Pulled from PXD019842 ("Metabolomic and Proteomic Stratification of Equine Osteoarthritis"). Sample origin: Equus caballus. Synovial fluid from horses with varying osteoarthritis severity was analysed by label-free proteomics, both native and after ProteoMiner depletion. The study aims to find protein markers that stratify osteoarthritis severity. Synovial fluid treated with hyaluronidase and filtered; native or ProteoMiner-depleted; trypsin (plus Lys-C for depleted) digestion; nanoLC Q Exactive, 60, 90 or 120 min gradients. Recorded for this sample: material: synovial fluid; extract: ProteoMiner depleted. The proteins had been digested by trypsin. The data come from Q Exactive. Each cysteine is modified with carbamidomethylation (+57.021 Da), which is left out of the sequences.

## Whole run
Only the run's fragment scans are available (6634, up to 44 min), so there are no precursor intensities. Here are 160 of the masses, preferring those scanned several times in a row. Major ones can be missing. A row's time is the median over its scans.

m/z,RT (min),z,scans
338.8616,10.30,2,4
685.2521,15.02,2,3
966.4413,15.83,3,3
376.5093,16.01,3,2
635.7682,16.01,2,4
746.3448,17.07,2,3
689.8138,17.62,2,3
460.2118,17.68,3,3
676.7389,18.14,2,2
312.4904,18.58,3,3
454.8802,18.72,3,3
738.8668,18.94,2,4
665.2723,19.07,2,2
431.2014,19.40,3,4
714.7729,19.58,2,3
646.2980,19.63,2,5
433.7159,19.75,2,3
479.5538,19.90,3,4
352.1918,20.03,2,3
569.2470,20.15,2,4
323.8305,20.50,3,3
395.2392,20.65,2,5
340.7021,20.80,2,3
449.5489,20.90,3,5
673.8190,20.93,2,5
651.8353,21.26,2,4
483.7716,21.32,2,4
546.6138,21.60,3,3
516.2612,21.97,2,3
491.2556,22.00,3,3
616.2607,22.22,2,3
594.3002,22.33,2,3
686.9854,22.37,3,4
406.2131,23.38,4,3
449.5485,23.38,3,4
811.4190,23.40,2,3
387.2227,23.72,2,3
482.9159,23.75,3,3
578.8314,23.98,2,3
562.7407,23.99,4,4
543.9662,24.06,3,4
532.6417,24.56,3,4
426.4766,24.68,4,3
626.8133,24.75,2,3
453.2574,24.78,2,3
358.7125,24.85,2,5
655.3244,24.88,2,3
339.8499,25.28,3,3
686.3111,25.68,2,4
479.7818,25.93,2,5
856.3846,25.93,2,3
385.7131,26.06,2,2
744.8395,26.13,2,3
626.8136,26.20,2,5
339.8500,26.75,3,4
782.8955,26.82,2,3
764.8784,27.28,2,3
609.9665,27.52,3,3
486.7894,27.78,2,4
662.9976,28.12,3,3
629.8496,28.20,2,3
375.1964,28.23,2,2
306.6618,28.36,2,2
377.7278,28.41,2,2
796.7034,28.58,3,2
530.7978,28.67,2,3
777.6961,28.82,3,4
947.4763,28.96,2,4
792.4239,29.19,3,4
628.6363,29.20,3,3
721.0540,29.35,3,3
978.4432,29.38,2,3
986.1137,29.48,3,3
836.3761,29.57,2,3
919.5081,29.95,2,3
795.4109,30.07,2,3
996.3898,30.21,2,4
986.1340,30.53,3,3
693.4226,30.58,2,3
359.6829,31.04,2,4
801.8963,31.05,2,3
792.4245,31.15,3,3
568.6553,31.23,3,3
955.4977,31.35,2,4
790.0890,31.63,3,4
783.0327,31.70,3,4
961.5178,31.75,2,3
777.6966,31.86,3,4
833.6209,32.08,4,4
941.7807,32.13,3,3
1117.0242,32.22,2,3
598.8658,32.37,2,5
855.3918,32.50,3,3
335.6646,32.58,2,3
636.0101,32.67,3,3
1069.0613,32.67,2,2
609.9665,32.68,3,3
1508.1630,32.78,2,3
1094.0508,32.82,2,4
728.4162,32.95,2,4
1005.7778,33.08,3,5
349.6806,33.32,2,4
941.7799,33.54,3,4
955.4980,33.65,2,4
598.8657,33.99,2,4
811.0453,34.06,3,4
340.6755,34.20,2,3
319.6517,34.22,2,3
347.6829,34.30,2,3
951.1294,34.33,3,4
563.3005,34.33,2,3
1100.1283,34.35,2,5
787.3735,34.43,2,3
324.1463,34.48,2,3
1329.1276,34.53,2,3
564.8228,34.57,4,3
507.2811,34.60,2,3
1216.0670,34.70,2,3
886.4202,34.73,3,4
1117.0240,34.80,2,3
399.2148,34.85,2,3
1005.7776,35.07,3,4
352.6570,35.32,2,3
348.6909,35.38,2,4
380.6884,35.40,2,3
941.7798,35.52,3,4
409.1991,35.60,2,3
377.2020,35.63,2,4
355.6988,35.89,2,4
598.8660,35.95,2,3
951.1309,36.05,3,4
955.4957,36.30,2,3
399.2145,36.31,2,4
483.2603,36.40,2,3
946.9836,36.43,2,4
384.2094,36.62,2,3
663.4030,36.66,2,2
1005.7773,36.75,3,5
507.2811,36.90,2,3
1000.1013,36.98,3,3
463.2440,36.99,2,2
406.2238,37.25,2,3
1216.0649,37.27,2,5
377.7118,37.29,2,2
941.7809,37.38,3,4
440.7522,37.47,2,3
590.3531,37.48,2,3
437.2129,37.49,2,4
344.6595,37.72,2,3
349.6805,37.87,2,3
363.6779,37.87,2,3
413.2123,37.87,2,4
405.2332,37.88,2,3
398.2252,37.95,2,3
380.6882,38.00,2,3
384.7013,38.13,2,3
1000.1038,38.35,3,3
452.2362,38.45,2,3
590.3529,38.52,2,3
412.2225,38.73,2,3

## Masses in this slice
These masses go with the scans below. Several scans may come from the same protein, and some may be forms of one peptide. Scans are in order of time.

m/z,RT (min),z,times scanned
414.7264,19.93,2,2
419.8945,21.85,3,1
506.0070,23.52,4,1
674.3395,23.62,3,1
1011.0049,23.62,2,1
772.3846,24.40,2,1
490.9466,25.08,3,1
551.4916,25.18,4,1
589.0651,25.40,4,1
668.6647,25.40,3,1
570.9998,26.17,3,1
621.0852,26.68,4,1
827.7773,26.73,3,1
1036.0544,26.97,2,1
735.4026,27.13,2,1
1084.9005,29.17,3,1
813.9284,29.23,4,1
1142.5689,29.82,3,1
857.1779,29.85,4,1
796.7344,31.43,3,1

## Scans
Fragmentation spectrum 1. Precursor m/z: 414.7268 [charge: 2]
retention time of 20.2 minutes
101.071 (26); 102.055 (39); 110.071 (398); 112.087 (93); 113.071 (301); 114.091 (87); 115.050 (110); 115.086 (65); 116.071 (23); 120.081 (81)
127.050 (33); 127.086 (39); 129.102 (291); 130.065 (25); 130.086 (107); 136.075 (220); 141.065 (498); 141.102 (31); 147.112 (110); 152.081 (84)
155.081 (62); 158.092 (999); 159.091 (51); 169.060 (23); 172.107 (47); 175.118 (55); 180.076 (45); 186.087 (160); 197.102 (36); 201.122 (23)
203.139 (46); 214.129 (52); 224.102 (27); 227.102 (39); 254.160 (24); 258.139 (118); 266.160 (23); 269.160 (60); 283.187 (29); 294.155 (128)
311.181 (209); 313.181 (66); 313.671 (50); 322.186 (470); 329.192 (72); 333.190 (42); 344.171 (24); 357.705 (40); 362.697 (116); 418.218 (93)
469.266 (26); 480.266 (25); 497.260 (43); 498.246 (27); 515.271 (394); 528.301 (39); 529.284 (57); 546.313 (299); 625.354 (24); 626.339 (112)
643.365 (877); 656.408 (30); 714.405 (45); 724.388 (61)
Explained peaks:
* 147.112 = y1 +K
* 333.190 = y2 +W
* 546.313 = y4 +GR
* 643.365 = y5 +P
* 322.186 = y5++
* 714.405 = y6 +A
* 357.705 = y6++
* 186.087 = b2 +NA
* 129.102 = y1-H2O
* 130.086 = y1-NH3
* 528.301 = y4-H2O
* 529.284 = y4-NH3
* 626.339 = y5-NH3
* 313.671 = y5-NH3++
* 169.060 = b2-NH3
* 158.092 = a2
* 127.086 = int PG-CO
* 155.081 = int PG
* 214.129 = int GR
* 311.181 = int PGR
* 497.260 = int PGRW
* 112.087 = immonium R-NH3
* 159.091 = immonium W
Peptide call: NAPGRWK (confident, 98%)

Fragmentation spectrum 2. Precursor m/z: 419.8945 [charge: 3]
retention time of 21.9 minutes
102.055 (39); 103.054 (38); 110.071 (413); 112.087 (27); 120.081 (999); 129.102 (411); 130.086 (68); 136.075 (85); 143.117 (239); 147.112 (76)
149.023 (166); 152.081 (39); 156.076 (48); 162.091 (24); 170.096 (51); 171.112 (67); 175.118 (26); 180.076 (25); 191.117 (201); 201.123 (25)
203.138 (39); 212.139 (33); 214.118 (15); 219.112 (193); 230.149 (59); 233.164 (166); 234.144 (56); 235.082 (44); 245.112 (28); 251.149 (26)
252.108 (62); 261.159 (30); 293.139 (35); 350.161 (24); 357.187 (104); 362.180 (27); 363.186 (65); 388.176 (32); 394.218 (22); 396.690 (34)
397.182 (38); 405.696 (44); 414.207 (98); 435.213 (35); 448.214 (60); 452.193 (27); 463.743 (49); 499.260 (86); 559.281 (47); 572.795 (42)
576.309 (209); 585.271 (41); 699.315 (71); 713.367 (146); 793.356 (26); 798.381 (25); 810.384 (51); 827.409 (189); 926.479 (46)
Explained peaks:
* 147.112 = y1 +K
* 234.144 = y2 +S
* 363.186 = y3 +E
* 576.309 = y5 +GR
* 713.367 = y6 +H
* 357.187 = y6++
* 827.409 = y7 +N
* 414.207 = y7++
* 926.479 = y8 +V
* 463.743 = y8++
* 499.260 = y9++ +A
* 572.795 = y10++ +F
* 261.159 = b2 +IF
* 129.102 = y1-H2O
* 130.086 = y1-NH3
* 559.281 = y5-NH3
* 810.384 = y7-NH3
* 405.696 = y7-NH3++
* 233.164 = a2
* 143.117 = int AV-CO
* 171.112 = int AV
* 191.117 = int FA-CO
* 214.118 = int VN
* 219.112 = int FA
* 252.108 = int NH
* 102.055 = immonium E
* 110.071 = immonium H
* 112.087 = immonium R-NH3
* 120.081 = immonium F
Peptide call: IFAVNHGRESK (confident, 99%)

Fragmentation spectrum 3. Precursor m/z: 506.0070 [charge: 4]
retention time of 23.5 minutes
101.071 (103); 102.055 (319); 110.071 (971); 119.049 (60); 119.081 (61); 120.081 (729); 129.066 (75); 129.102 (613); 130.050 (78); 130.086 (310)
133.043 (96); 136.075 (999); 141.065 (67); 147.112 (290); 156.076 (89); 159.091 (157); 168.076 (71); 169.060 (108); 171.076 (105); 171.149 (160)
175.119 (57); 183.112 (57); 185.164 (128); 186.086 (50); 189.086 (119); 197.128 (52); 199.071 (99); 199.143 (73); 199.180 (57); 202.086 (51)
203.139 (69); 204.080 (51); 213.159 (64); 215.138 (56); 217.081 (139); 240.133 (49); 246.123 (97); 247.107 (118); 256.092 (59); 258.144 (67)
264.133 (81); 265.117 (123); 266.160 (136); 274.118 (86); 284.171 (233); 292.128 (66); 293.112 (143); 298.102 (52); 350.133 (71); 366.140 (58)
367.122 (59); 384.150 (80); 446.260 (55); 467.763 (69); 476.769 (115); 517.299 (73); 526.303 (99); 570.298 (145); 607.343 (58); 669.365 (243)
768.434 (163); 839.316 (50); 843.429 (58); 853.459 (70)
Explained peaks:
* 147.112 = y1 +K
* 284.171 = y2 +H
* 853.459 = y8
* 476.769 = y9++ +V
* 526.303 = y10++ +V
* 292.128 = b2 +QY
* 129.102 = y1-H2O
* 130.086 = y1-NH3
* 266.160 = y2-H2O
* 467.763 = y9-H2O++
* 517.299 = y10-H2O++
* 274.118 = b2-H2O
* 839.316 = b7-H2O
* 101.071 = a1
* 264.133 = a2
* 350.133 = int YEG
* 102.055 = immonium E
* 110.071 = immonium H
* 136.075 = immonium Y
Peptide call: QYYEGSEIVVAGRVADHK (probable, 90%)

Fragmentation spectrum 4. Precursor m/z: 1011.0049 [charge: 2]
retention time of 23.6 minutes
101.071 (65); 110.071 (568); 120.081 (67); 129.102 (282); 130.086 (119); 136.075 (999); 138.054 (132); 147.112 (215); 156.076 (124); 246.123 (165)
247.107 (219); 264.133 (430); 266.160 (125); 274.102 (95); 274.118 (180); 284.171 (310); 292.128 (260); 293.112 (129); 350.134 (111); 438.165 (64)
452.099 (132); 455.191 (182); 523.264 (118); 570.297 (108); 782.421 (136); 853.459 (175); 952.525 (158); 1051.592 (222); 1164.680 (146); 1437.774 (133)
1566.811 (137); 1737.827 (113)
Same neutral mass as scan 3, at another charge and at about the same time. The peaks in common include scan 3's b2, y1, y2 and y8.
Explained peaks:
* 147.112 = y1 +K
* 284.171 = y2 +H
* 782.421 = y7
* 853.459 = y8 +A
* 952.525 = y9 +V
* 1051.592 = y10 +V
* 1164.680 = y11 +I
* 1437.774 = y14 +GSE
* 1566.811 = y15 +E
* 292.128 = b2 +QY
* 455.191 = b3 +Y
* 1737.827 = b16
* 129.102 = y1-H2O
* 130.086 = y1-NH3
* 266.160 = y2-H2O
* 274.118 = b2-H2O
* 438.165 = b3-NH3
* 101.071 = a1
* 264.133 = a2
* 274.102 = int EGS
* 293.112 = int YE
* 350.134 = int YEG
* 110.071 = immonium H
* 136.075 = immonium Y
Peptide call: QYYEGSEIVVAGRVADHK (confident, 99%)

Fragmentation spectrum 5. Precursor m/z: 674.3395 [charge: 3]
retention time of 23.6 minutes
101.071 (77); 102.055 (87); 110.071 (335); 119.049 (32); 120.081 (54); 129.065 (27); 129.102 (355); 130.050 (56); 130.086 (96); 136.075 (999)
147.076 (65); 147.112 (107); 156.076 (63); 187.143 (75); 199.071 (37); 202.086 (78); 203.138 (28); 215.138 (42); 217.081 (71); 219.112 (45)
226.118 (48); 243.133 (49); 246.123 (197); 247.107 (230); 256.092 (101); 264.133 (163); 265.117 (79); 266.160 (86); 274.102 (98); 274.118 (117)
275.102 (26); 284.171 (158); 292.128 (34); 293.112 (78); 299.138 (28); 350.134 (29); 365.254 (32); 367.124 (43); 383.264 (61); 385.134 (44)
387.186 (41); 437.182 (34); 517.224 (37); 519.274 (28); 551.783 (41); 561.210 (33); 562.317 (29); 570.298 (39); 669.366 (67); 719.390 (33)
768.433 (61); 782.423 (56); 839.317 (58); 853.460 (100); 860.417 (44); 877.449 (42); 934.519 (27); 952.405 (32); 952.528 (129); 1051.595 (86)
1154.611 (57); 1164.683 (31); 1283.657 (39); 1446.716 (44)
The same neutral mass as scan 4, at another charge and at about the same time. The peaks in common include that scan's b2, y1, y2, y7, y8, y9, y10 and y11.
Explained peaks:
* 147.112 = y1 +K
* 284.171 = y2 +H
* 782.423 = y7
* 853.460 = y8 +A
* 952.528 = y9 +V
* 1051.595 = y10 +V
* 1164.683 = y11 +I
* 719.390 = y14++ +GSE
* 292.128 = b2 +QY
* 129.102 = y1-H2O
* 130.086 = y1-NH3
* 266.160 = y2-H2O
* 934.519 = y9-H2O
* 274.118 = b2-H2O
* 275.102 = b2-NH3
* 437.182 = b3-H2O
* 839.317 = b7-H2O
* 952.405 = b8-H2O
* 860.417 = b16-H2O++
* 101.071 = a1
* 264.133 = a2
* 129.065 = int AG
* 199.071 = int SE-H2O
* 215.138 = int EI-CO
* 217.081 = int SE
* 243.133 = int EI
* 256.092 = int EGS-H2O
* 265.117 = int YE-CO
* 274.102 = int EGS
* 293.112 = int YE
* 350.134 = int YEG
* 383.264 = int IVVA
* 387.186 = int GSEI
* 102.055 = immonium E
* 110.071 = immonium H
* 136.075 = immonium Y
Peptide call: QYYEGSEIVVAGRVADHK (confident, 99%)

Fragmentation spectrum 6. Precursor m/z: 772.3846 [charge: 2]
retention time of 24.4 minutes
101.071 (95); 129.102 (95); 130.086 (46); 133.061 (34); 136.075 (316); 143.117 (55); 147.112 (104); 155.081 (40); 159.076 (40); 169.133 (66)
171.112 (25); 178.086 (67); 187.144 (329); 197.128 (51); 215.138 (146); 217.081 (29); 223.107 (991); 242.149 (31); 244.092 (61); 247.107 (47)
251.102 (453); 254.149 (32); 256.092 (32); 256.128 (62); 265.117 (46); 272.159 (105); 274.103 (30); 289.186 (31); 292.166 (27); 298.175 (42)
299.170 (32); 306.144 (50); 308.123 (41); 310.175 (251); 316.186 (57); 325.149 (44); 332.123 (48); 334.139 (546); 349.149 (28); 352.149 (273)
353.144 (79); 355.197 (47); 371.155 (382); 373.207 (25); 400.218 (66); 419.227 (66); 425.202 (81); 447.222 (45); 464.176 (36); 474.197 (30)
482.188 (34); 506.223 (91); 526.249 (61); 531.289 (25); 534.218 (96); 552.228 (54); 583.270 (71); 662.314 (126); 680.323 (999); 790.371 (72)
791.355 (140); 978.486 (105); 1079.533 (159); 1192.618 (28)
Explained peaks:
* 147.112 = y1 +K
* 310.175 = y2 +Y
* 425.202 = y3 +D
* 526.249 = y4 +T
* 583.270 = y5 +G
* 680.323 = y6 +P
* 978.486 = y9 +GLQ
* 1079.533 = y10 +T
* 1192.618 = y11 +I
* 251.102 = b2 +SY
* 352.149 = b3 +T
* 129.102 = y1-H2O
* 130.086 = y1-NH3
* 292.166 = y2-H2O
* 662.314 = y6-H2O
* 790.371 = y7-H2O
* 791.355 = y7-NH3
* 334.139 = b3-H2O
* 447.222 = b4-H2O
* 223.107 = a2
* 143.117 = int GL-CO
* 155.081 = int PG
* 159.076 = int TG
* 171.112 = int GL
* 187.144 = int TI-CO
* 197.128 = int TI-H2O
* 215.138 = int TI
* 217.081 = int TD
* 242.149 = int LQ
* 247.107 = int YT-H2O
* 254.149 = int ITG-H2O
* 256.092 = int GTD-H2O
* 256.128 = int PGT
* 265.117 = int YT
* 272.159 = int ITG
* 274.103 = int GTD
* 298.175 = int TIT-H2O
* 299.170 = int GLQ
* 316.186 = int TIT
* 371.155 = int PGTD
* 373.207 = int TITG
* 400.218 = int TGLQ
* 534.218 = int PGTDY
* 101.071 = immonium Q
* 136.075 = immonium Y
Peptide call: SYTITGLQPGTDYK (confident, 99%)

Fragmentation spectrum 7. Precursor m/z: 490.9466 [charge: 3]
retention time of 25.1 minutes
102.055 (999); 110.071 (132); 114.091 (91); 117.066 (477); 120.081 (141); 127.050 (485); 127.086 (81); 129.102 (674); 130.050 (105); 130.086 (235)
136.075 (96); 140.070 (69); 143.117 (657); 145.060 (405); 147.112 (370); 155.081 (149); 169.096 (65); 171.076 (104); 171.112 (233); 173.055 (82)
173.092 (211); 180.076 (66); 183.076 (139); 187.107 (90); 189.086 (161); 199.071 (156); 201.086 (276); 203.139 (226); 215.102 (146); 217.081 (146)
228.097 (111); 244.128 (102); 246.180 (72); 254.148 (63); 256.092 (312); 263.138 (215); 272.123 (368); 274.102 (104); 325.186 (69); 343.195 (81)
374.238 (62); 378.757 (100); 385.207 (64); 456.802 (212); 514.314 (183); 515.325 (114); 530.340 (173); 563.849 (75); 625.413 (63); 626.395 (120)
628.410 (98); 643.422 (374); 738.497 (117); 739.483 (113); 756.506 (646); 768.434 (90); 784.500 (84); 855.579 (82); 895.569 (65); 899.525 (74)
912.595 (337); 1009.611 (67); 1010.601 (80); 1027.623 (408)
Explained peaks:
* 147.112 = y1 +K
* 374.238 = y3 +NL
* 530.340 = y4 +R
* 643.422 = y5 +I
* 756.506 = y6 +I
* 378.757 = y6++
* 855.579 = y7 +V
* 912.595 = y8 +G
* 456.802 = y8++
* 1027.623 = y9 +D
* 514.314 = y9++
* 563.849 = y10++ +V
* 145.060 = b2 +GS
* 274.102 = b3 +E
* 129.102 = y1-H2O
* 130.086 = y1-NH3
* 626.395 = y5-NH3
* 739.483 = y6-NH3
* 895.569 = y8-NH3
* 1009.611 = y9-H2O
* 1010.601 = y9-NH3
* 127.050 = b2-H2O
* 256.092 = b3-H2O
* 117.066 = a2
* 143.117 = int AV-CO
* 171.112 = int AV
* 173.055 = int DG
* 173.092 = int EA-CO
* 183.076 = int EA-H2O
* 187.107 = int VD-CO
* 189.086 = int SE-CO
* 199.071 = int SE-H2O
* 201.086 = int EA
* 215.102 = int VD
* 217.081 = int SE
* 272.123 = int VDG
* 385.207 = int DGVI
* 102.055 = immonium E
Peptide call: GSEAVDGVIIRNLK (confident, 99%)

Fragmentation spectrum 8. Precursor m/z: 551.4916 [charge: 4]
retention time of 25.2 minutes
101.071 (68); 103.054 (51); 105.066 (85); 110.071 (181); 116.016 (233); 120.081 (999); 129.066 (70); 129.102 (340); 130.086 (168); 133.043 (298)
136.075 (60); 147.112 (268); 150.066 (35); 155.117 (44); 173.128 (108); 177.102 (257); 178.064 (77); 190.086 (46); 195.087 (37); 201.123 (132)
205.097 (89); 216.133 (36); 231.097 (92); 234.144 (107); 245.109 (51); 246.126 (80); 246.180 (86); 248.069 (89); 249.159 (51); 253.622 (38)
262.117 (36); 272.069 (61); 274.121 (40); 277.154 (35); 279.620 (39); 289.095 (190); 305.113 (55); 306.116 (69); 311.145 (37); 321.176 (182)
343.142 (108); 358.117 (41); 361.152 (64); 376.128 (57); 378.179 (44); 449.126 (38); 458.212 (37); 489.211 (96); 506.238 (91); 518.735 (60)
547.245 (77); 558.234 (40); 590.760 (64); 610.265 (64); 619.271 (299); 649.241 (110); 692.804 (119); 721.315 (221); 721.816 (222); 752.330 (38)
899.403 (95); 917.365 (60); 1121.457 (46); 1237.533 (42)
Explained peaks:
* 147.112 = y1 +K
* 234.144 = y2 +S
* 321.176 = y3 +S
* 752.330 = y6 +RCD
* 899.403 = y7 +F
* 518.735 = y8++ +H
* 547.245 = y9++ +G
* 590.760 = y10++ +S
* 1237.533 = y11 +G
* 619.271 = y11++
* 692.804 = y12++ +F
* 721.315 = y13++ +G
* 201.123 = b2 +LS
* 361.152 = b3 +C
* 489.211 = b4 +Q
* 649.241 = b5 +C
* 129.102 = y1-H2O
* 130.086 = y1-NH3
* 216.133 = y2-H2O
* 610.265 = y11-H2O++
* 343.142 = b3-H2O
* 173.128 = a2
* 177.102 = int GF-CO
* 195.087 = int GH
* 205.097 = int GF
* 246.126 = int CL-CO
* 248.069 = int SC
* 262.117 = int GFG
* 274.121 = int CL
* 289.095 = int CQ
* 358.117 = int SCQ-H2O
* 376.128 = int SCQ
* 449.126 = int CQC
* 101.071 = immonium Q
* 110.071 = immonium H
* 120.081 = immonium F
* 133.043 = immonium C(cam)
* 721.816 = y13++ 13C
Peptide call: LSCQCLGFGSGHFRCDSSK (confident, 99%)

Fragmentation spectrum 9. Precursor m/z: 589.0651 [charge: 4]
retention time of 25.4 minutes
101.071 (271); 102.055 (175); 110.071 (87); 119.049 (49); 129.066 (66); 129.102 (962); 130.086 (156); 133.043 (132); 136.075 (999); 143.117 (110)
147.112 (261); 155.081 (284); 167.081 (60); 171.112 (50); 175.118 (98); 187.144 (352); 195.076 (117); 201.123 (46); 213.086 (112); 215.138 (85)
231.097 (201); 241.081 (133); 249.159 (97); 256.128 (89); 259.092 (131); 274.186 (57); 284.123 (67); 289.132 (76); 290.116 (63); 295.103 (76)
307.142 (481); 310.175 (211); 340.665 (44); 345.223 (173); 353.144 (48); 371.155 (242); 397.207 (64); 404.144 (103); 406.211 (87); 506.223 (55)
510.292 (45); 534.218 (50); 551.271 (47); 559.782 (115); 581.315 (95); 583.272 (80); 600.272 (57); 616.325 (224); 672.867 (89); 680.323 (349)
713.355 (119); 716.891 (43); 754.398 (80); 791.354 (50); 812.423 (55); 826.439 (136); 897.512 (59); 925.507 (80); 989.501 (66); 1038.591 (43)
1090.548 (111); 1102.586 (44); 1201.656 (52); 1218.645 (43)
Against scan 6, the neutral mass is about 809.48 Da heavier. Recurring here: scan 6's y1, y2, y5 and y6.
Explained peaks:
* 147.112 = y1 +K
* 310.175 = y2 +Y
* 583.272 = y5 +GTD
* 680.323 = y6 +P
* 340.665 = y6++
* 215.138 = b2 +TI
* 897.512 = b8
* 581.315 = b10++ +YT
* 716.891 = b13++ +ITG
* 129.102 = y1-H2O
* 130.086 = y1-NH3
* 791.354 = y7-NH3
* 187.144 = a2
* 256.128 = int PGT
* 371.155 = int PGTD
* 534.218 = int PGTDY
* 101.071 = immonium Q
* 136.075 = immonium Y
Peptide call: TIKPDVRSYTITGLQPGTDYK (probable, 90%)

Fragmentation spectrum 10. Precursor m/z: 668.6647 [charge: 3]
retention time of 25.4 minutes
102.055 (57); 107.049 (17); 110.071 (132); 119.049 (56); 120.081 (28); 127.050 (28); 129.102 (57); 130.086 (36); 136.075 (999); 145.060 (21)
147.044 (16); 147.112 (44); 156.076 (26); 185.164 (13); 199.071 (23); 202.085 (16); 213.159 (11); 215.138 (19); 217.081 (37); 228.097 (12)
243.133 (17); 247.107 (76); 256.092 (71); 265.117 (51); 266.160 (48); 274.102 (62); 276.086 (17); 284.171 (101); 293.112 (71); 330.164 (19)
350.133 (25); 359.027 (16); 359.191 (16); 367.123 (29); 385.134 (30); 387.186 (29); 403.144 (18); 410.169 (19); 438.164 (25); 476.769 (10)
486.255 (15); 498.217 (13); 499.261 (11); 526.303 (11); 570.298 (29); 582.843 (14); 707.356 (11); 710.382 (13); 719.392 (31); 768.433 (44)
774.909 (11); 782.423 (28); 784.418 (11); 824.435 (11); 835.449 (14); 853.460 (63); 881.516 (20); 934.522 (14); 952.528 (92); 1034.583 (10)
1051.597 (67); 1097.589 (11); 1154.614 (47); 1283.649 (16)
Against scan 4, this peptide measures about 17.02 Da lighter. Recurring here: scan 4's y1, y2, y7, y8, y9 and y10. Shifted by that mass: scan 4's b3 to 438.164.
Explained peaks:
* 147.112 = y1 +K
* 284.171 = y2 +H
* 782.423 = y7
* 853.460 = y8 +A
* 952.528 = y9 +V
* 476.769 = y9++
* 1051.597 = y10 +V
* 526.303 = y10++
* 582.843 = y11++ +I
* 719.392 = y14++ +GSE
* 438.164 = b3 +[-17.0265]-QYY
* 129.102 = y1-H2O
* 130.086 = y1-NH3
* 266.160 = y2-H2O
* 835.449 = y8-H2O
* 934.522 = y9-H2O
* 710.382 = y14-H2O++
* 774.909 = y15-H2O++
* 247.107 = a2
* 410.169 = a3
* 127.050 = int GS-H2O
* 145.060 = int GS
* 185.164 = int IV-CO
* 199.071 = int SE-H2O
* 213.159 = int IV
* 215.138 = int EI-CO
* 217.081 = int SE
* 243.133 = int EI
* 256.092 = int EGS-H2O
* 265.117 = int YE-CO
* 274.102 = int EGS
* 293.112 = int YE
* 330.164 = int SEI
* 350.133 = int YEG
* 387.186 = int GSEI
* 403.144 = int EGSE
* 102.055 = immonium E
* 110.071 = immonium H
* 136.075 = immonium Y
Peptide call: [-17.0265]-QYYEGSEIVVAGRVADHK (confident, 99%)

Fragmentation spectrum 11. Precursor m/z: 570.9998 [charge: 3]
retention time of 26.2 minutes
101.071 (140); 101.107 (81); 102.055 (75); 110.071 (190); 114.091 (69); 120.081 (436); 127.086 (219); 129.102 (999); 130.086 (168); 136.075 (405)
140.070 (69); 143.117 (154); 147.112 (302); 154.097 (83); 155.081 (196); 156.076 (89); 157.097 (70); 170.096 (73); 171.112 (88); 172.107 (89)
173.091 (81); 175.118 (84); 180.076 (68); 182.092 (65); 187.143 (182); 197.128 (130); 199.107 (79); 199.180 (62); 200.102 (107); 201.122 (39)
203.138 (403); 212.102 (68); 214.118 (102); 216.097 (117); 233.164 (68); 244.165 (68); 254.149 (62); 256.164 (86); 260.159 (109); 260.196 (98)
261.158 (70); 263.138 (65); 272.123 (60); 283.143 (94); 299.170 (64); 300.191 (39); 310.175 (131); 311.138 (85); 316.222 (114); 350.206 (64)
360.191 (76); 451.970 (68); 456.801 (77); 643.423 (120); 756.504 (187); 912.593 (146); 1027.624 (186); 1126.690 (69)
Explained peaks:
* 147.112 = y1 +K
* 260.196 = y2 +L
* 643.423 = y5 +IRN
* 756.504 = y6 +I
* 912.593 = y8 +GV
* 456.801 = y8++
* 1027.624 = y9 +D
* 1126.690 = y10 +V
* 200.102 = b2 +QA
* 299.170 = b3 +V
* 129.102 = y1-H2O
* 130.086 = y1-NH3
* 182.092 = b2-H2O
* 101.071 = a1
* 172.107 = a2
* 272.123 = int VDG
* 101.107 = immonium K
Peptide call: QAVNTAVDGVIIRNLK (confident, 99%)

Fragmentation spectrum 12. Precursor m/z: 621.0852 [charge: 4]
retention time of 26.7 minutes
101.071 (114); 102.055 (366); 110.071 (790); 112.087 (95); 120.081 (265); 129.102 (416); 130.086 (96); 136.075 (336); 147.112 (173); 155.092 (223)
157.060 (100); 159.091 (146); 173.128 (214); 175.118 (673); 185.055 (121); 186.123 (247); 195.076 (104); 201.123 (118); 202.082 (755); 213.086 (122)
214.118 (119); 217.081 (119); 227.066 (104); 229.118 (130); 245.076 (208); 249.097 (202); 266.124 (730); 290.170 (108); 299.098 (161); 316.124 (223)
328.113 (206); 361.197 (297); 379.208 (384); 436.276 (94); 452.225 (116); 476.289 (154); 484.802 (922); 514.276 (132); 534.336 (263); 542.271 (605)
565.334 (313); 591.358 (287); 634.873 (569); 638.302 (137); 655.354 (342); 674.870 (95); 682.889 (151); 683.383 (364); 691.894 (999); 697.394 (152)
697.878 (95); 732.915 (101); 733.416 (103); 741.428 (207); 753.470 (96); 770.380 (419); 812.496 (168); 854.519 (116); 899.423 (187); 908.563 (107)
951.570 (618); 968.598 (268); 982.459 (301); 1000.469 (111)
Explained peaks:
* 175.118 = y1 +R
* 436.276 = y7++
* 968.598 = y8 +P
* 484.802 = y8++
* 534.336 = y9++ +V
* 591.358 = y10++ +N
* 634.873 = y11++ +S
* 691.894 = y12++ +N
* 741.428 = y13++ +V
* 266.124 = b2 +HQ
* 379.208 = b3 +L
* 542.271 = b4 +Y
* 655.354 = b5 +I
* 770.380 = b6 +D
* 899.423 = b7 +E
* 1000.469 = b8 +T
* 753.470 = y6-NH3
* 854.519 = y7-NH3
* 951.570 = y8-NH3
* 476.289 = y8-NH3++
* 682.889 = y12-H2O++
* 683.383 = y12-NH3++
* 732.915 = y13-NH3++
* 249.097 = b2-NH3
* 361.197 = b3-H2O
* 982.459 = b8-H2O
* 514.276 = a4
* 173.128 = int TV-CO
* 186.123 = int VN-CO
* 201.123 = int TV
* 202.082 = int NS
* 214.118 = int VN
* 217.081 = int DE-CO
* 227.066 = int DE-H2O
* 229.118 = int ID
* 245.076 = int DE
* 316.124 = int NSN
* 101.071 = immonium Q
* 102.055 = immonium E
* 110.071 = immonium H
* 112.087 = immonium R-NH3
* 136.075 = immonium Y
* 733.416 = y13-NH3++ 13C
Peptide call: HQLYIDETVNSNVPTNIRVLR (confident, 99%)

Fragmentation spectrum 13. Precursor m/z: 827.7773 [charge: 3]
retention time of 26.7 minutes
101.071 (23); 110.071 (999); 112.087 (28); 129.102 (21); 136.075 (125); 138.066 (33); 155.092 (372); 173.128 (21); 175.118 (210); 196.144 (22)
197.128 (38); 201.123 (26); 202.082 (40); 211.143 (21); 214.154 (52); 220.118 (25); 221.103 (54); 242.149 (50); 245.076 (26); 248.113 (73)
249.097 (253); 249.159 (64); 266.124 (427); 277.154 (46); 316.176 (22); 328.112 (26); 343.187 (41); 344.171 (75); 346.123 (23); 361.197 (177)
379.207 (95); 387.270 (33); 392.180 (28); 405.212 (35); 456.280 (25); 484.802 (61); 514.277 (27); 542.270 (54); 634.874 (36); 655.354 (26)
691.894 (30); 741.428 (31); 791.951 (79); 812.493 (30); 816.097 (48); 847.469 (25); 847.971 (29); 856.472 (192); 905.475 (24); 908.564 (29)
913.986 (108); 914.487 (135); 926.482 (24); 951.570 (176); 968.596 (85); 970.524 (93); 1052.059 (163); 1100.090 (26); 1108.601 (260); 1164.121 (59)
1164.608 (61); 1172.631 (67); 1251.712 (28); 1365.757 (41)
Same neutral mass as scan 12, at another charge and at about the same time. Recurring here: that scan's b4, b5, y1, y8, y8++, y11++, y12++ and y13++.
Explained peaks:
* 175.118 = y1 +R
* 387.270 = y3 +VL
* 968.596 = y8
* 484.802 = y8++
* 634.874 = y11++ +SNV
* 691.894 = y12++ +N
* 741.428 = y13++ +V
* 791.951 = y14++ +T
* 856.472 = y15++ +E
* 913.986 = y16++ +D
* 970.524 = y17++ +I
* 1052.059 = y18++ +Y
* 1108.601 = y19++ +L
* 1172.631 = y20++ +Q
* 266.124 = b2 +HQ
* 379.207 = b3 +L
* 542.270 = b4 +Y
* 655.354 = b5 +I
* 951.570 = y8-NH3
* 1251.712 = y11-NH3
* 1365.757 = y12-NH3
* 847.469 = y15-H2O++
* 905.475 = y16-NH3++
* 1100.090 = y19-NH3++
* 1164.121 = y20-NH3++
* 248.113 = b2-H2O
* 249.097 = b2-NH3
* 361.197 = b3-H2O
* 514.277 = a4
* 173.128 = int TV-CO
* 197.128 = int VP
* 201.123 = int TV
* 202.082 = int NS
* 214.154 = int QL-CO
* 242.149 = int QL
* 245.076 = int DE
* 249.159 = int LY-CO
* 277.154 = int LY
* 328.112 = int DET-H2O
* 346.123 = int DET
* 392.180 = int YID
* 405.212 = int QLY
* 101.071 = immonium Q
* 110.071 = immonium H
* 112.087 = immonium R-NH3
* 136.075 = immonium Y
* 847.971 = y15-H2O++ 13C
* 914.487 = y16++ 13C
Peptide call: HQLYIDETVNSNVPTNIRVLR (confident, 99%)

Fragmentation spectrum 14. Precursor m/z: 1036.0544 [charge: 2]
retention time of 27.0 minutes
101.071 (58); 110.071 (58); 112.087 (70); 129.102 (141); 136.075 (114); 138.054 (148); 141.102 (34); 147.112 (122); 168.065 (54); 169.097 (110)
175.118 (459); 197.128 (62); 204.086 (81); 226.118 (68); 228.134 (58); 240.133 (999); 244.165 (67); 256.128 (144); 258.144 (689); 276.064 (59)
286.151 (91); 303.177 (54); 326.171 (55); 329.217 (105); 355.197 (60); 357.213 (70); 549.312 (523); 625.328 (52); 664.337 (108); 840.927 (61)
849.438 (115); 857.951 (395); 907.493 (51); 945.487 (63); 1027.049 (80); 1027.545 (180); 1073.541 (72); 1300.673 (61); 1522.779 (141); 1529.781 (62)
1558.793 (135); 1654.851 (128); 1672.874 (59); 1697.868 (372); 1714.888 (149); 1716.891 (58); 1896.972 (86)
Explained peaks:
* 175.118 = y1 +R
* 303.177 = y2 +Q
* 549.312 = y4 +FV
* 664.337 = y5 +D
* 1714.888 = y16
* 857.951 = y16++
* 907.493 = y17++ +V
* 258.144 = b3 +GSL
* 357.213 = b4 +V
* 1522.779 = b16
* 1896.972 = b19 +FVQ
* 286.151 = y2-NH3
* 945.487 = y8-NH3
* 1073.541 = y9-NH3
* 1300.673 = y11-NH3
* 1529.781 = y14-NH3
* 1697.868 = y16-NH3
* 849.438 = y16-NH3++
* 240.133 = b3-H2O
* 329.217 = a4
* 1027.049 = precursor-H2O++
* 1027.545 = precursor-NH3++
* 141.102 = int PA-CO
* 169.097 = int PA
* 197.128 = int VP
* 228.134 = int NL
* 256.128 = int PAS
* 355.197 = int VPAS
* 101.071 = immonium Q
* 112.087 = immonium R-NH3
Peptide call: GSLVPASAANLQAARDFVQR (probable, 90%)

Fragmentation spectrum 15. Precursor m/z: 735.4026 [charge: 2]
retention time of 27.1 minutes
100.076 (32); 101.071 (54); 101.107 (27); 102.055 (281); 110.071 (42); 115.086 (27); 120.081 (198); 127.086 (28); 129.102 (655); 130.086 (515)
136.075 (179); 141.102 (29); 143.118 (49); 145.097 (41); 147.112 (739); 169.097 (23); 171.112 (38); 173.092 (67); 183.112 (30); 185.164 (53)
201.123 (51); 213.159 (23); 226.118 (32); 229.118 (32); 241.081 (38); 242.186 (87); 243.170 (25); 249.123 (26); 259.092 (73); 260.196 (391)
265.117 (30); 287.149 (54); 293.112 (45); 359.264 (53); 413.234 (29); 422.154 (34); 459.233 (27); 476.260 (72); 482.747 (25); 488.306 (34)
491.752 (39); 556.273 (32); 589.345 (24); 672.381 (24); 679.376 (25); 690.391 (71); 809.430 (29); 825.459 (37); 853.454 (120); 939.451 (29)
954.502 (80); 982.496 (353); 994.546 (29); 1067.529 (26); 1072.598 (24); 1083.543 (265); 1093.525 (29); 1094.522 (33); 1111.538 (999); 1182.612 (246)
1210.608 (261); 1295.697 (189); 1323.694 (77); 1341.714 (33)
Explained peaks:
* 147.112 = y1 +K
* 260.196 = y2 +L
* 359.264 = y3 +V
* 488.306 = y4 +E
* 994.546 = y8
* 173.092 = b2 +AT
* 476.260 = b4 +FR
* 589.345 = b5 +L
* 690.391 = b6 +T
* 853.454 = b7 +Y
* 982.496 = b8 +E
* 491.752 = b8++
* 1111.538 = b9 +E
* 556.273 = b9++
* 1210.608 = b10 +V
* 1323.694 = b11 +L
* 129.102 = y1-H2O
* 130.086 = y1-NH3
* 242.186 = y2-H2O
* 243.170 = y2-NH3
* 459.233 = b4-NH3
* 672.381 = b6-H2O
* 482.747 = b8-H2O++
* 1093.525 = b9-H2O
* 145.097 = a2
* 825.459 = a7
* 954.502 = a8
* 1083.543 = a9
* 1182.612 = a10
* 1295.697 = a11
* 185.164 = int VL-CO
* 201.123 = int EV-CO
* 213.159 = int VL
* 229.118 = int EV
* 241.081 = int EE-H2O
* 249.123 = int TF
* 259.092 = int EE
* 265.117 = int TY
* 293.112 = int YE
* 422.154 = int YEE
* 101.107 = immonium K
* 102.055 = immonium E
* 120.081 = immonium F
* 136.075 = immonium Y
* 1094.522 = b9-H2O 13C
Peptide call: ATFRLTYEEVLK (confident, 99%)

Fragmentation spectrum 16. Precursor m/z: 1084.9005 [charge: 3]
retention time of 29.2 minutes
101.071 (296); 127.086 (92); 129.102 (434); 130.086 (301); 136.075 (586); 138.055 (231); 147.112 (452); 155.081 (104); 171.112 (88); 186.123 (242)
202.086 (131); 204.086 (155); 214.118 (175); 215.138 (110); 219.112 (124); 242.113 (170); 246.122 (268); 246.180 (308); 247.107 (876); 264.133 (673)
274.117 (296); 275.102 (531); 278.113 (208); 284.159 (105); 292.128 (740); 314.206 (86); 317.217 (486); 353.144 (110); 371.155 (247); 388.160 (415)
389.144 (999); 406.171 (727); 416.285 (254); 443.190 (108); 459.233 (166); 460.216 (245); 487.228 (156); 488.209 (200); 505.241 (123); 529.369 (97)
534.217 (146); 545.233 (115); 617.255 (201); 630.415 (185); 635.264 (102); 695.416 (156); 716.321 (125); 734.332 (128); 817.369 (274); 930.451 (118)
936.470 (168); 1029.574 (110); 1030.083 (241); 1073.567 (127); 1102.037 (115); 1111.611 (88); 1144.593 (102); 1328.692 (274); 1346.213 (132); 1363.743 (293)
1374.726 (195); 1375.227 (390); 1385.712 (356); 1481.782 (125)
Explained peaks:
* 147.112 = y1 +K
* 246.180 = y2 +V
* 317.217 = y3 +A
* 416.285 = y4 +V
* 529.369 = y5 +L
* 630.415 = y6 +T
* 1363.743 = y13
* 1029.574 = y19++
* 1346.213 = y25++
* 1374.726 = y26++ +G
* 292.128 = b2 +QY
* 406.171 = b3 +N
* 505.241 = b4 +V
* 129.102 = y1-H2O
* 130.086 = y1-NH3
* 274.117 = b2-H2O
* 275.102 = b2-NH3
* 388.160 = b3-H2O
* 389.144 = b3-NH3
* 487.228 = b4-H2O
* 488.209 = b4-NH3
* 545.233 = b5-NH3
* 936.470 = b17-H2O++
* 101.071 = a1
* 264.133 = a2
* 127.086 = int GP-CO
* 155.081 = int GP
* 171.112 = int VA
* 186.123 = int NV-CO
* 214.118 = int NV
* 215.138 = int TL
* 242.113 = int GPS
* 278.113 = int YN
* 314.206 = int VTL
* 371.155 = int PGSE
* 534.217 = int PGSEY
* 635.264 = int PGSEYT
* 695.416 = int PLRSLQ
* 136.075 = immonium Y
* 1030.083 = y19++ 13C
* 1375.227 = y26++ 13C
Peptide call: QYNVGPSASQYPLRSLQPGSEYTVTLVAVK (probable, 90%)

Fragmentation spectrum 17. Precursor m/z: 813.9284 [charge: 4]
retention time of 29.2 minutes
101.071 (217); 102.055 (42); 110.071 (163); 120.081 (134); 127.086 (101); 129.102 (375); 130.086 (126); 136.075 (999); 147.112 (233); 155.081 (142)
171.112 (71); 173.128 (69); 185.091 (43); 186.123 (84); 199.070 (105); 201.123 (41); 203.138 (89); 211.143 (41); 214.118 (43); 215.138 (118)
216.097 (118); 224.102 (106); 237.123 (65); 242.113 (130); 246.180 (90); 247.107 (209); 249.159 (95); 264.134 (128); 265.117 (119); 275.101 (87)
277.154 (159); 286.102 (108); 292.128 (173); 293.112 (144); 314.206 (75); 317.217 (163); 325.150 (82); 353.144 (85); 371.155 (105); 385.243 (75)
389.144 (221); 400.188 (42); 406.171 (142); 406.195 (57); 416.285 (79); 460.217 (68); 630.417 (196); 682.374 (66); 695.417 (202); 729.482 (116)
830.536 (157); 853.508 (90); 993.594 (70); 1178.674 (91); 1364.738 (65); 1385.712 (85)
The same neutral mass as scan 16, in a different charge state and at about the same time. Shared peaks include scan 16's b2, b3, y1, y2, y3, y4 and y6.
Explained peaks:
* 147.112 = y1 +K
* 246.180 = y2 +V
* 317.217 = y3 +A
* 416.285 = y4 +V
* 630.417 = y6 +TL
* 729.482 = y7 +V
* 830.536 = y8 +T
* 993.594 = y9 +Y
* 682.374 = y13++
* 292.128 = b2 +QY
* 406.171 = b3 +N
* 129.102 = y1-H2O
* 130.086 = y1-NH3
* 275.101 = b2-NH3
* 389.144 = b3-NH3
* 101.071 = a1
* 264.134 = a2
* 127.086 = int GP-CO
* 155.081 = int GP
* 171.112 = int VA
* 173.128 = int SL-CO
* 185.091 = int PS
* 186.123 = int NV-CO
* 201.123 = int SL
* 211.143 = int PL
* 214.118 = int NV
* 215.138 = int TL
* 216.097 = int SQ
* 224.102 = int GPS-H2O
* 237.123 = int YT-CO
* 242.113 = int GPS
* 247.107 = int YT-H2O
* 265.117 = int YT
* 293.112 = int EY
* 314.206 = int VTL
* 371.155 = int PGSE
* 385.243 = int TLVA
* 695.417 = int PLRSLQ
* 102.055 = immonium E
* 136.075 = immonium Y
Peptide call: QYNVGPSASQYPLRSLQPGSEYTVTLVAVK (probable, 90%)

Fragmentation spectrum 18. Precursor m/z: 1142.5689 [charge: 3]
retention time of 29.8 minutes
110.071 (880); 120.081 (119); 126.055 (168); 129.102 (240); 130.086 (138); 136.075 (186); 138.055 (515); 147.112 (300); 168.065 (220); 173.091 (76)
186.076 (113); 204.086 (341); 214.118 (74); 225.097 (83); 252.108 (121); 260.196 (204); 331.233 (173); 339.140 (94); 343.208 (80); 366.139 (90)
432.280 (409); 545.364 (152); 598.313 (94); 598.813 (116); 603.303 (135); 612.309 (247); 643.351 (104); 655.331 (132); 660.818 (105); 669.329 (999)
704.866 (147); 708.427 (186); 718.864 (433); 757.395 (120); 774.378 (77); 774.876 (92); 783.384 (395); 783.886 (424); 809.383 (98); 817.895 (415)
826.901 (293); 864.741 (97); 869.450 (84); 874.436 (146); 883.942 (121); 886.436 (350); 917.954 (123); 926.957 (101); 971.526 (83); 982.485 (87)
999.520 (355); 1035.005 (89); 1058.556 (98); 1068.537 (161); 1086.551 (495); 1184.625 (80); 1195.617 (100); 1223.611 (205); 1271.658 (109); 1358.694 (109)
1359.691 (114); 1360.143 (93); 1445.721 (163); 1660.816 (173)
Explained peaks:
* 147.112 = y1 +K
* 260.196 = y2 +L
* 331.233 = y3 +A
* 432.280 = y4 +T
* 545.364 = y5 +I
* 708.427 = y6 +Y
* 1184.625 = y10
* 1271.658 = y11 +S
* 1358.694 = y12 +S
* 1445.721 = y13 +S
* 1660.816 = y15 +SQ
* 343.208 = b3 +SVR
* 643.351 = b6 +NSV
* 757.395 = b7 +N
* 886.436 = b8 +E
* 999.520 = b9 +L
* 1086.551 = b10 +S
* 1223.611 = b11 +H
* 612.309 = b11++
* 669.329 = b12++ +N
* 718.864 = b13++ +V
* 783.384 = b14++ +E
* 826.901 = b15++ +S
* 926.957 = b17++ +IS
* 129.102 = y1-H2O
* 130.086 = y1-NH3
* 982.485 = b9-NH3
* 1068.537 = b10-H2O
* 603.303 = b11-H2O++
* 660.818 = b12-NH3++
* 774.378 = b14-H2O++
* 774.876 = b14-NH3++
* 817.895 = b15-H2O++
* 874.436 = b16-H2O++
* 917.954 = b17-H2O++
* 971.526 = a9
* 1058.556 = a10
* 1195.617 = a11
* 173.091 = int TA
* 214.118 = int VN
* 225.097 = int SH
* 252.108 = int HN
* 339.140 = int SHN
* 110.071 = immonium H
* 120.081 = immonium F
* 136.075 = immonium Y
* 783.886 = b14++ 13C
* 1359.691 = y12 13C
Peptide call: SVRNSVNELSHNVESISQSSSSNFQYITALK (confident, 99%)

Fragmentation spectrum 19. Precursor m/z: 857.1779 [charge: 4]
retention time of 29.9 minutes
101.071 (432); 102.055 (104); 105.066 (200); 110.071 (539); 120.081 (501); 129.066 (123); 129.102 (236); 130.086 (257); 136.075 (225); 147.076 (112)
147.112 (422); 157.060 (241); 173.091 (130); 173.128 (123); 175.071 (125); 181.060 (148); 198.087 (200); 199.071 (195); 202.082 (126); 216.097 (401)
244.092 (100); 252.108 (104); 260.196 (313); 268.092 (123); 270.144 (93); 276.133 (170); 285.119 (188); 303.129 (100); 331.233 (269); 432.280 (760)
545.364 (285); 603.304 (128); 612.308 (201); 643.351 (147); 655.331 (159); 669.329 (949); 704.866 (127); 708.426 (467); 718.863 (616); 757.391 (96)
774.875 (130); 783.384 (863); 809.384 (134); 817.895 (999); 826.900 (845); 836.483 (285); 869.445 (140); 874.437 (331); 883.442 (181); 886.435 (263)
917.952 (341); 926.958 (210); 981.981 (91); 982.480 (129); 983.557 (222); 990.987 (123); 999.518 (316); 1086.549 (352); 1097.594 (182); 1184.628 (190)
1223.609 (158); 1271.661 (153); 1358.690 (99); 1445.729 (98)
Same neutral mass as scan 18, in a different charge state and at about the same time. Shared peaks include scan 18's y3, y4, y5, y6, y10, y11, y12 and y13.
Explained peaks:
* 147.112 = y1 +K
* 260.196 = y2 +L
* 331.233 = y3 +A
* 432.280 = y4 +T
* 545.364 = y5 +I
* 708.426 = y6 +Y
* 836.483 = y7 +Q
* 983.557 = y8 +F
* 1097.594 = y9 +N
* 1184.628 = y10 +S
* 1271.661 = y11 +S
* 1358.690 = y12 +S
* 1445.729 = y13 +S
* 643.351 = b6
* 757.391 = b7 +N
* 886.435 = b8 +E
* 999.518 = b9 +L
* 1086.549 = b10 +S
* 1223.609 = b11 +H
* 612.308 = b11++
* 669.329 = b12++ +N
* 718.863 = b13++ +V
* 783.384 = b14++ +E
* 826.900 = b15++ +S
* 883.442 = b16++ +I
* 926.958 = b17++ +S
* 990.987 = b18++ +Q
* 129.102 = y1-H2O
* 130.086 = y1-NH3
* 603.304 = b11-H2O++
* 774.875 = b14-NH3++
* 817.895 = b15-H2O++
* 874.437 = b16-H2O++
* 917.952 = b17-H2O++
* 981.981 = b18-H2O++
* 147.076 = int SS-CO
* 157.060 = int SS-H2O
* 173.091 = int TA
* 175.071 = int SS
* 198.087 = int SQ-H2O
* 202.082 = int NS
* 216.097 = int SQ
* 244.092 = int NE
* 252.108 = int HN
* 276.133 = int FQ
* 285.119 = int SQS-H2O
* 303.129 = int SQS
* 101.071 = immonium Q
* 102.055 = immonium E
* 110.071 = immonium H
* 120.081 = immonium F
* 136.075 = immonium Y
* 982.480 = b18-H2O++ 13C
Peptide call: SVRNSVNELSHNVESISQSSSSNFQYITALK (confident, 99%)

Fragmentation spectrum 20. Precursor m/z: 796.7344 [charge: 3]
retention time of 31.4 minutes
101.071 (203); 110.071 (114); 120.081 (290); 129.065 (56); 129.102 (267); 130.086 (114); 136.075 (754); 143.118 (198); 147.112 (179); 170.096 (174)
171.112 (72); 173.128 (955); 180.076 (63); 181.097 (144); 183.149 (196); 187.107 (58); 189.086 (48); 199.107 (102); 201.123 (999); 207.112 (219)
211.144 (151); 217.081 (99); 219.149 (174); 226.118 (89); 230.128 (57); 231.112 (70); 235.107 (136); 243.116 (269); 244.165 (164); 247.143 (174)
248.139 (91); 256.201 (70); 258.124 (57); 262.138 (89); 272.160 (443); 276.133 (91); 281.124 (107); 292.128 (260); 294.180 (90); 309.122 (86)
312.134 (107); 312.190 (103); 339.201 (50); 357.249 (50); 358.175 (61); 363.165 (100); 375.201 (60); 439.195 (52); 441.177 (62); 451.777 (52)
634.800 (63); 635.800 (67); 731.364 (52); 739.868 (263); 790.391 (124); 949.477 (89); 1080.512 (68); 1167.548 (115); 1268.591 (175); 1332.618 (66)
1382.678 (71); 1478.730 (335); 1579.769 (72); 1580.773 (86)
Explained peaks:
* 147.112 = y1 +K
* 262.138 = y2 +D
* 949.477 = y8
* 1080.512 = y9 +M
* 1167.548 = y10 +S
* 1268.591 = y11 +T
* 634.800 = y11++
* 1478.730 = y13 +PL
* 739.868 = y13++
* 1579.769 = y14 +T
* 790.391 = y14++
* 201.123 = b2 +SL
* 272.160 = b3 +A
* 129.102 = y1-H2O
* 130.086 = y1-NH3
* 173.128 = a2
* 244.165 = a3
* 171.112 = int TP-CO
* 181.097 = int TP-H2O
* 183.149 = int PL-CO
* 189.086 = int TS
* 199.107 = int TP
* 207.112 = int AY-CO
* 211.144 = int PL
* 219.149 = int FV-CO
* 235.107 = int AY
* 247.143 = int FV
* 248.139 = int QF-CO
* 276.133 = int QF
* 292.128 = int YQ
* 294.180 = int TPL-H2O
* 312.190 = int TPL
* 363.165 = int AYQ
* 375.201 = int QFV
* 439.195 = int YQF
* 101.071 = immonium Q
* 120.081 = immonium F
* 136.075 = immonium Y
* 1580.773 = y14 13C
Peptide call: SLAYQFVTPLTSMTIRGMEDK (confident, 99%)

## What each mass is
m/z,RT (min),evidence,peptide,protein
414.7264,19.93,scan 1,NAPGRWK,FN1
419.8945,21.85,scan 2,IFAVNHGRESK,FN1
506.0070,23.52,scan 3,QYYEGSEIVVAGRVADHK,ITIH1
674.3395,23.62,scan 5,QYYEGSEIVVAGRVADHK,ITIH1
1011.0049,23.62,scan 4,QYYEGSEIVVAGRVADHK,ITIH1
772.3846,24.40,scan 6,SYTITGLQPGTDYK,FN1
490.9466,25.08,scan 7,GSEAVDGVIIRNLK,a variant or close relative of ITIH1
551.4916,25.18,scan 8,LSCQCLGFGSGHFRCDSSK,FN1
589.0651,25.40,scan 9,TIKPDVRSYTITGLQPGTDYK,FN1
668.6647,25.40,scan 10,[-17.0265]-QYYEGSEIVVAGRVADHK,ITIH1
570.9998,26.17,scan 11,QAVNTAVDGVIIRNLK,ITIH1
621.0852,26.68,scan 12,HQLYIDETVNSNVPTNIRVLR,FGB
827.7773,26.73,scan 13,HQLYIDETVNSNVPTNIRVLR,FGB
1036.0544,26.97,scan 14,GSLVPASAANLQAARDFVQR,ITIH1
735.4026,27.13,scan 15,ATFRLTYEEVLK,ITIH1
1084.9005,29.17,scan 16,QYNVGPSASQYPLRSLQPGSEYTVTLVAVK,FN1
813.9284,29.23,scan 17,QYNVGPSASQYPLRSLQPGSEYTVTLVAVK,FN1
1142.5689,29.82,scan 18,SVRNSVNELSHNVESISQSSSSNFQYITALK,FGB
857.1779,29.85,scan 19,SVRNSVNELSHNVESISQSSSSNFQYITALK,FGB
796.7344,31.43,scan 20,SLAYQFVTPLTSMTIRGMEDK,ITIH1

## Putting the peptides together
- Scans 1, 2, 6, 8, 9, 16 and 17: 6 peptides of Fibronectin (FN1, Q28377). These scans cover residues 649-655, 977-987, 1041-1070, 1951-1971 and 2322-2340 of its 2477 residues.
- Scans 3, 4, 5, 7, 10, 11, 14, 15 and 20: 6 peptides of Inter-alpha-trypsin inhibitor heavy chain H1 (ITIH1, A0A9L0S1S1) or of its close relatives.
- Scans 12, 13, 18 and 19: 2 peptides of Fibrinogen beta chain (FGB, F6PH38). These scans cover residues 126-156 and 183-203 of its 495 residues.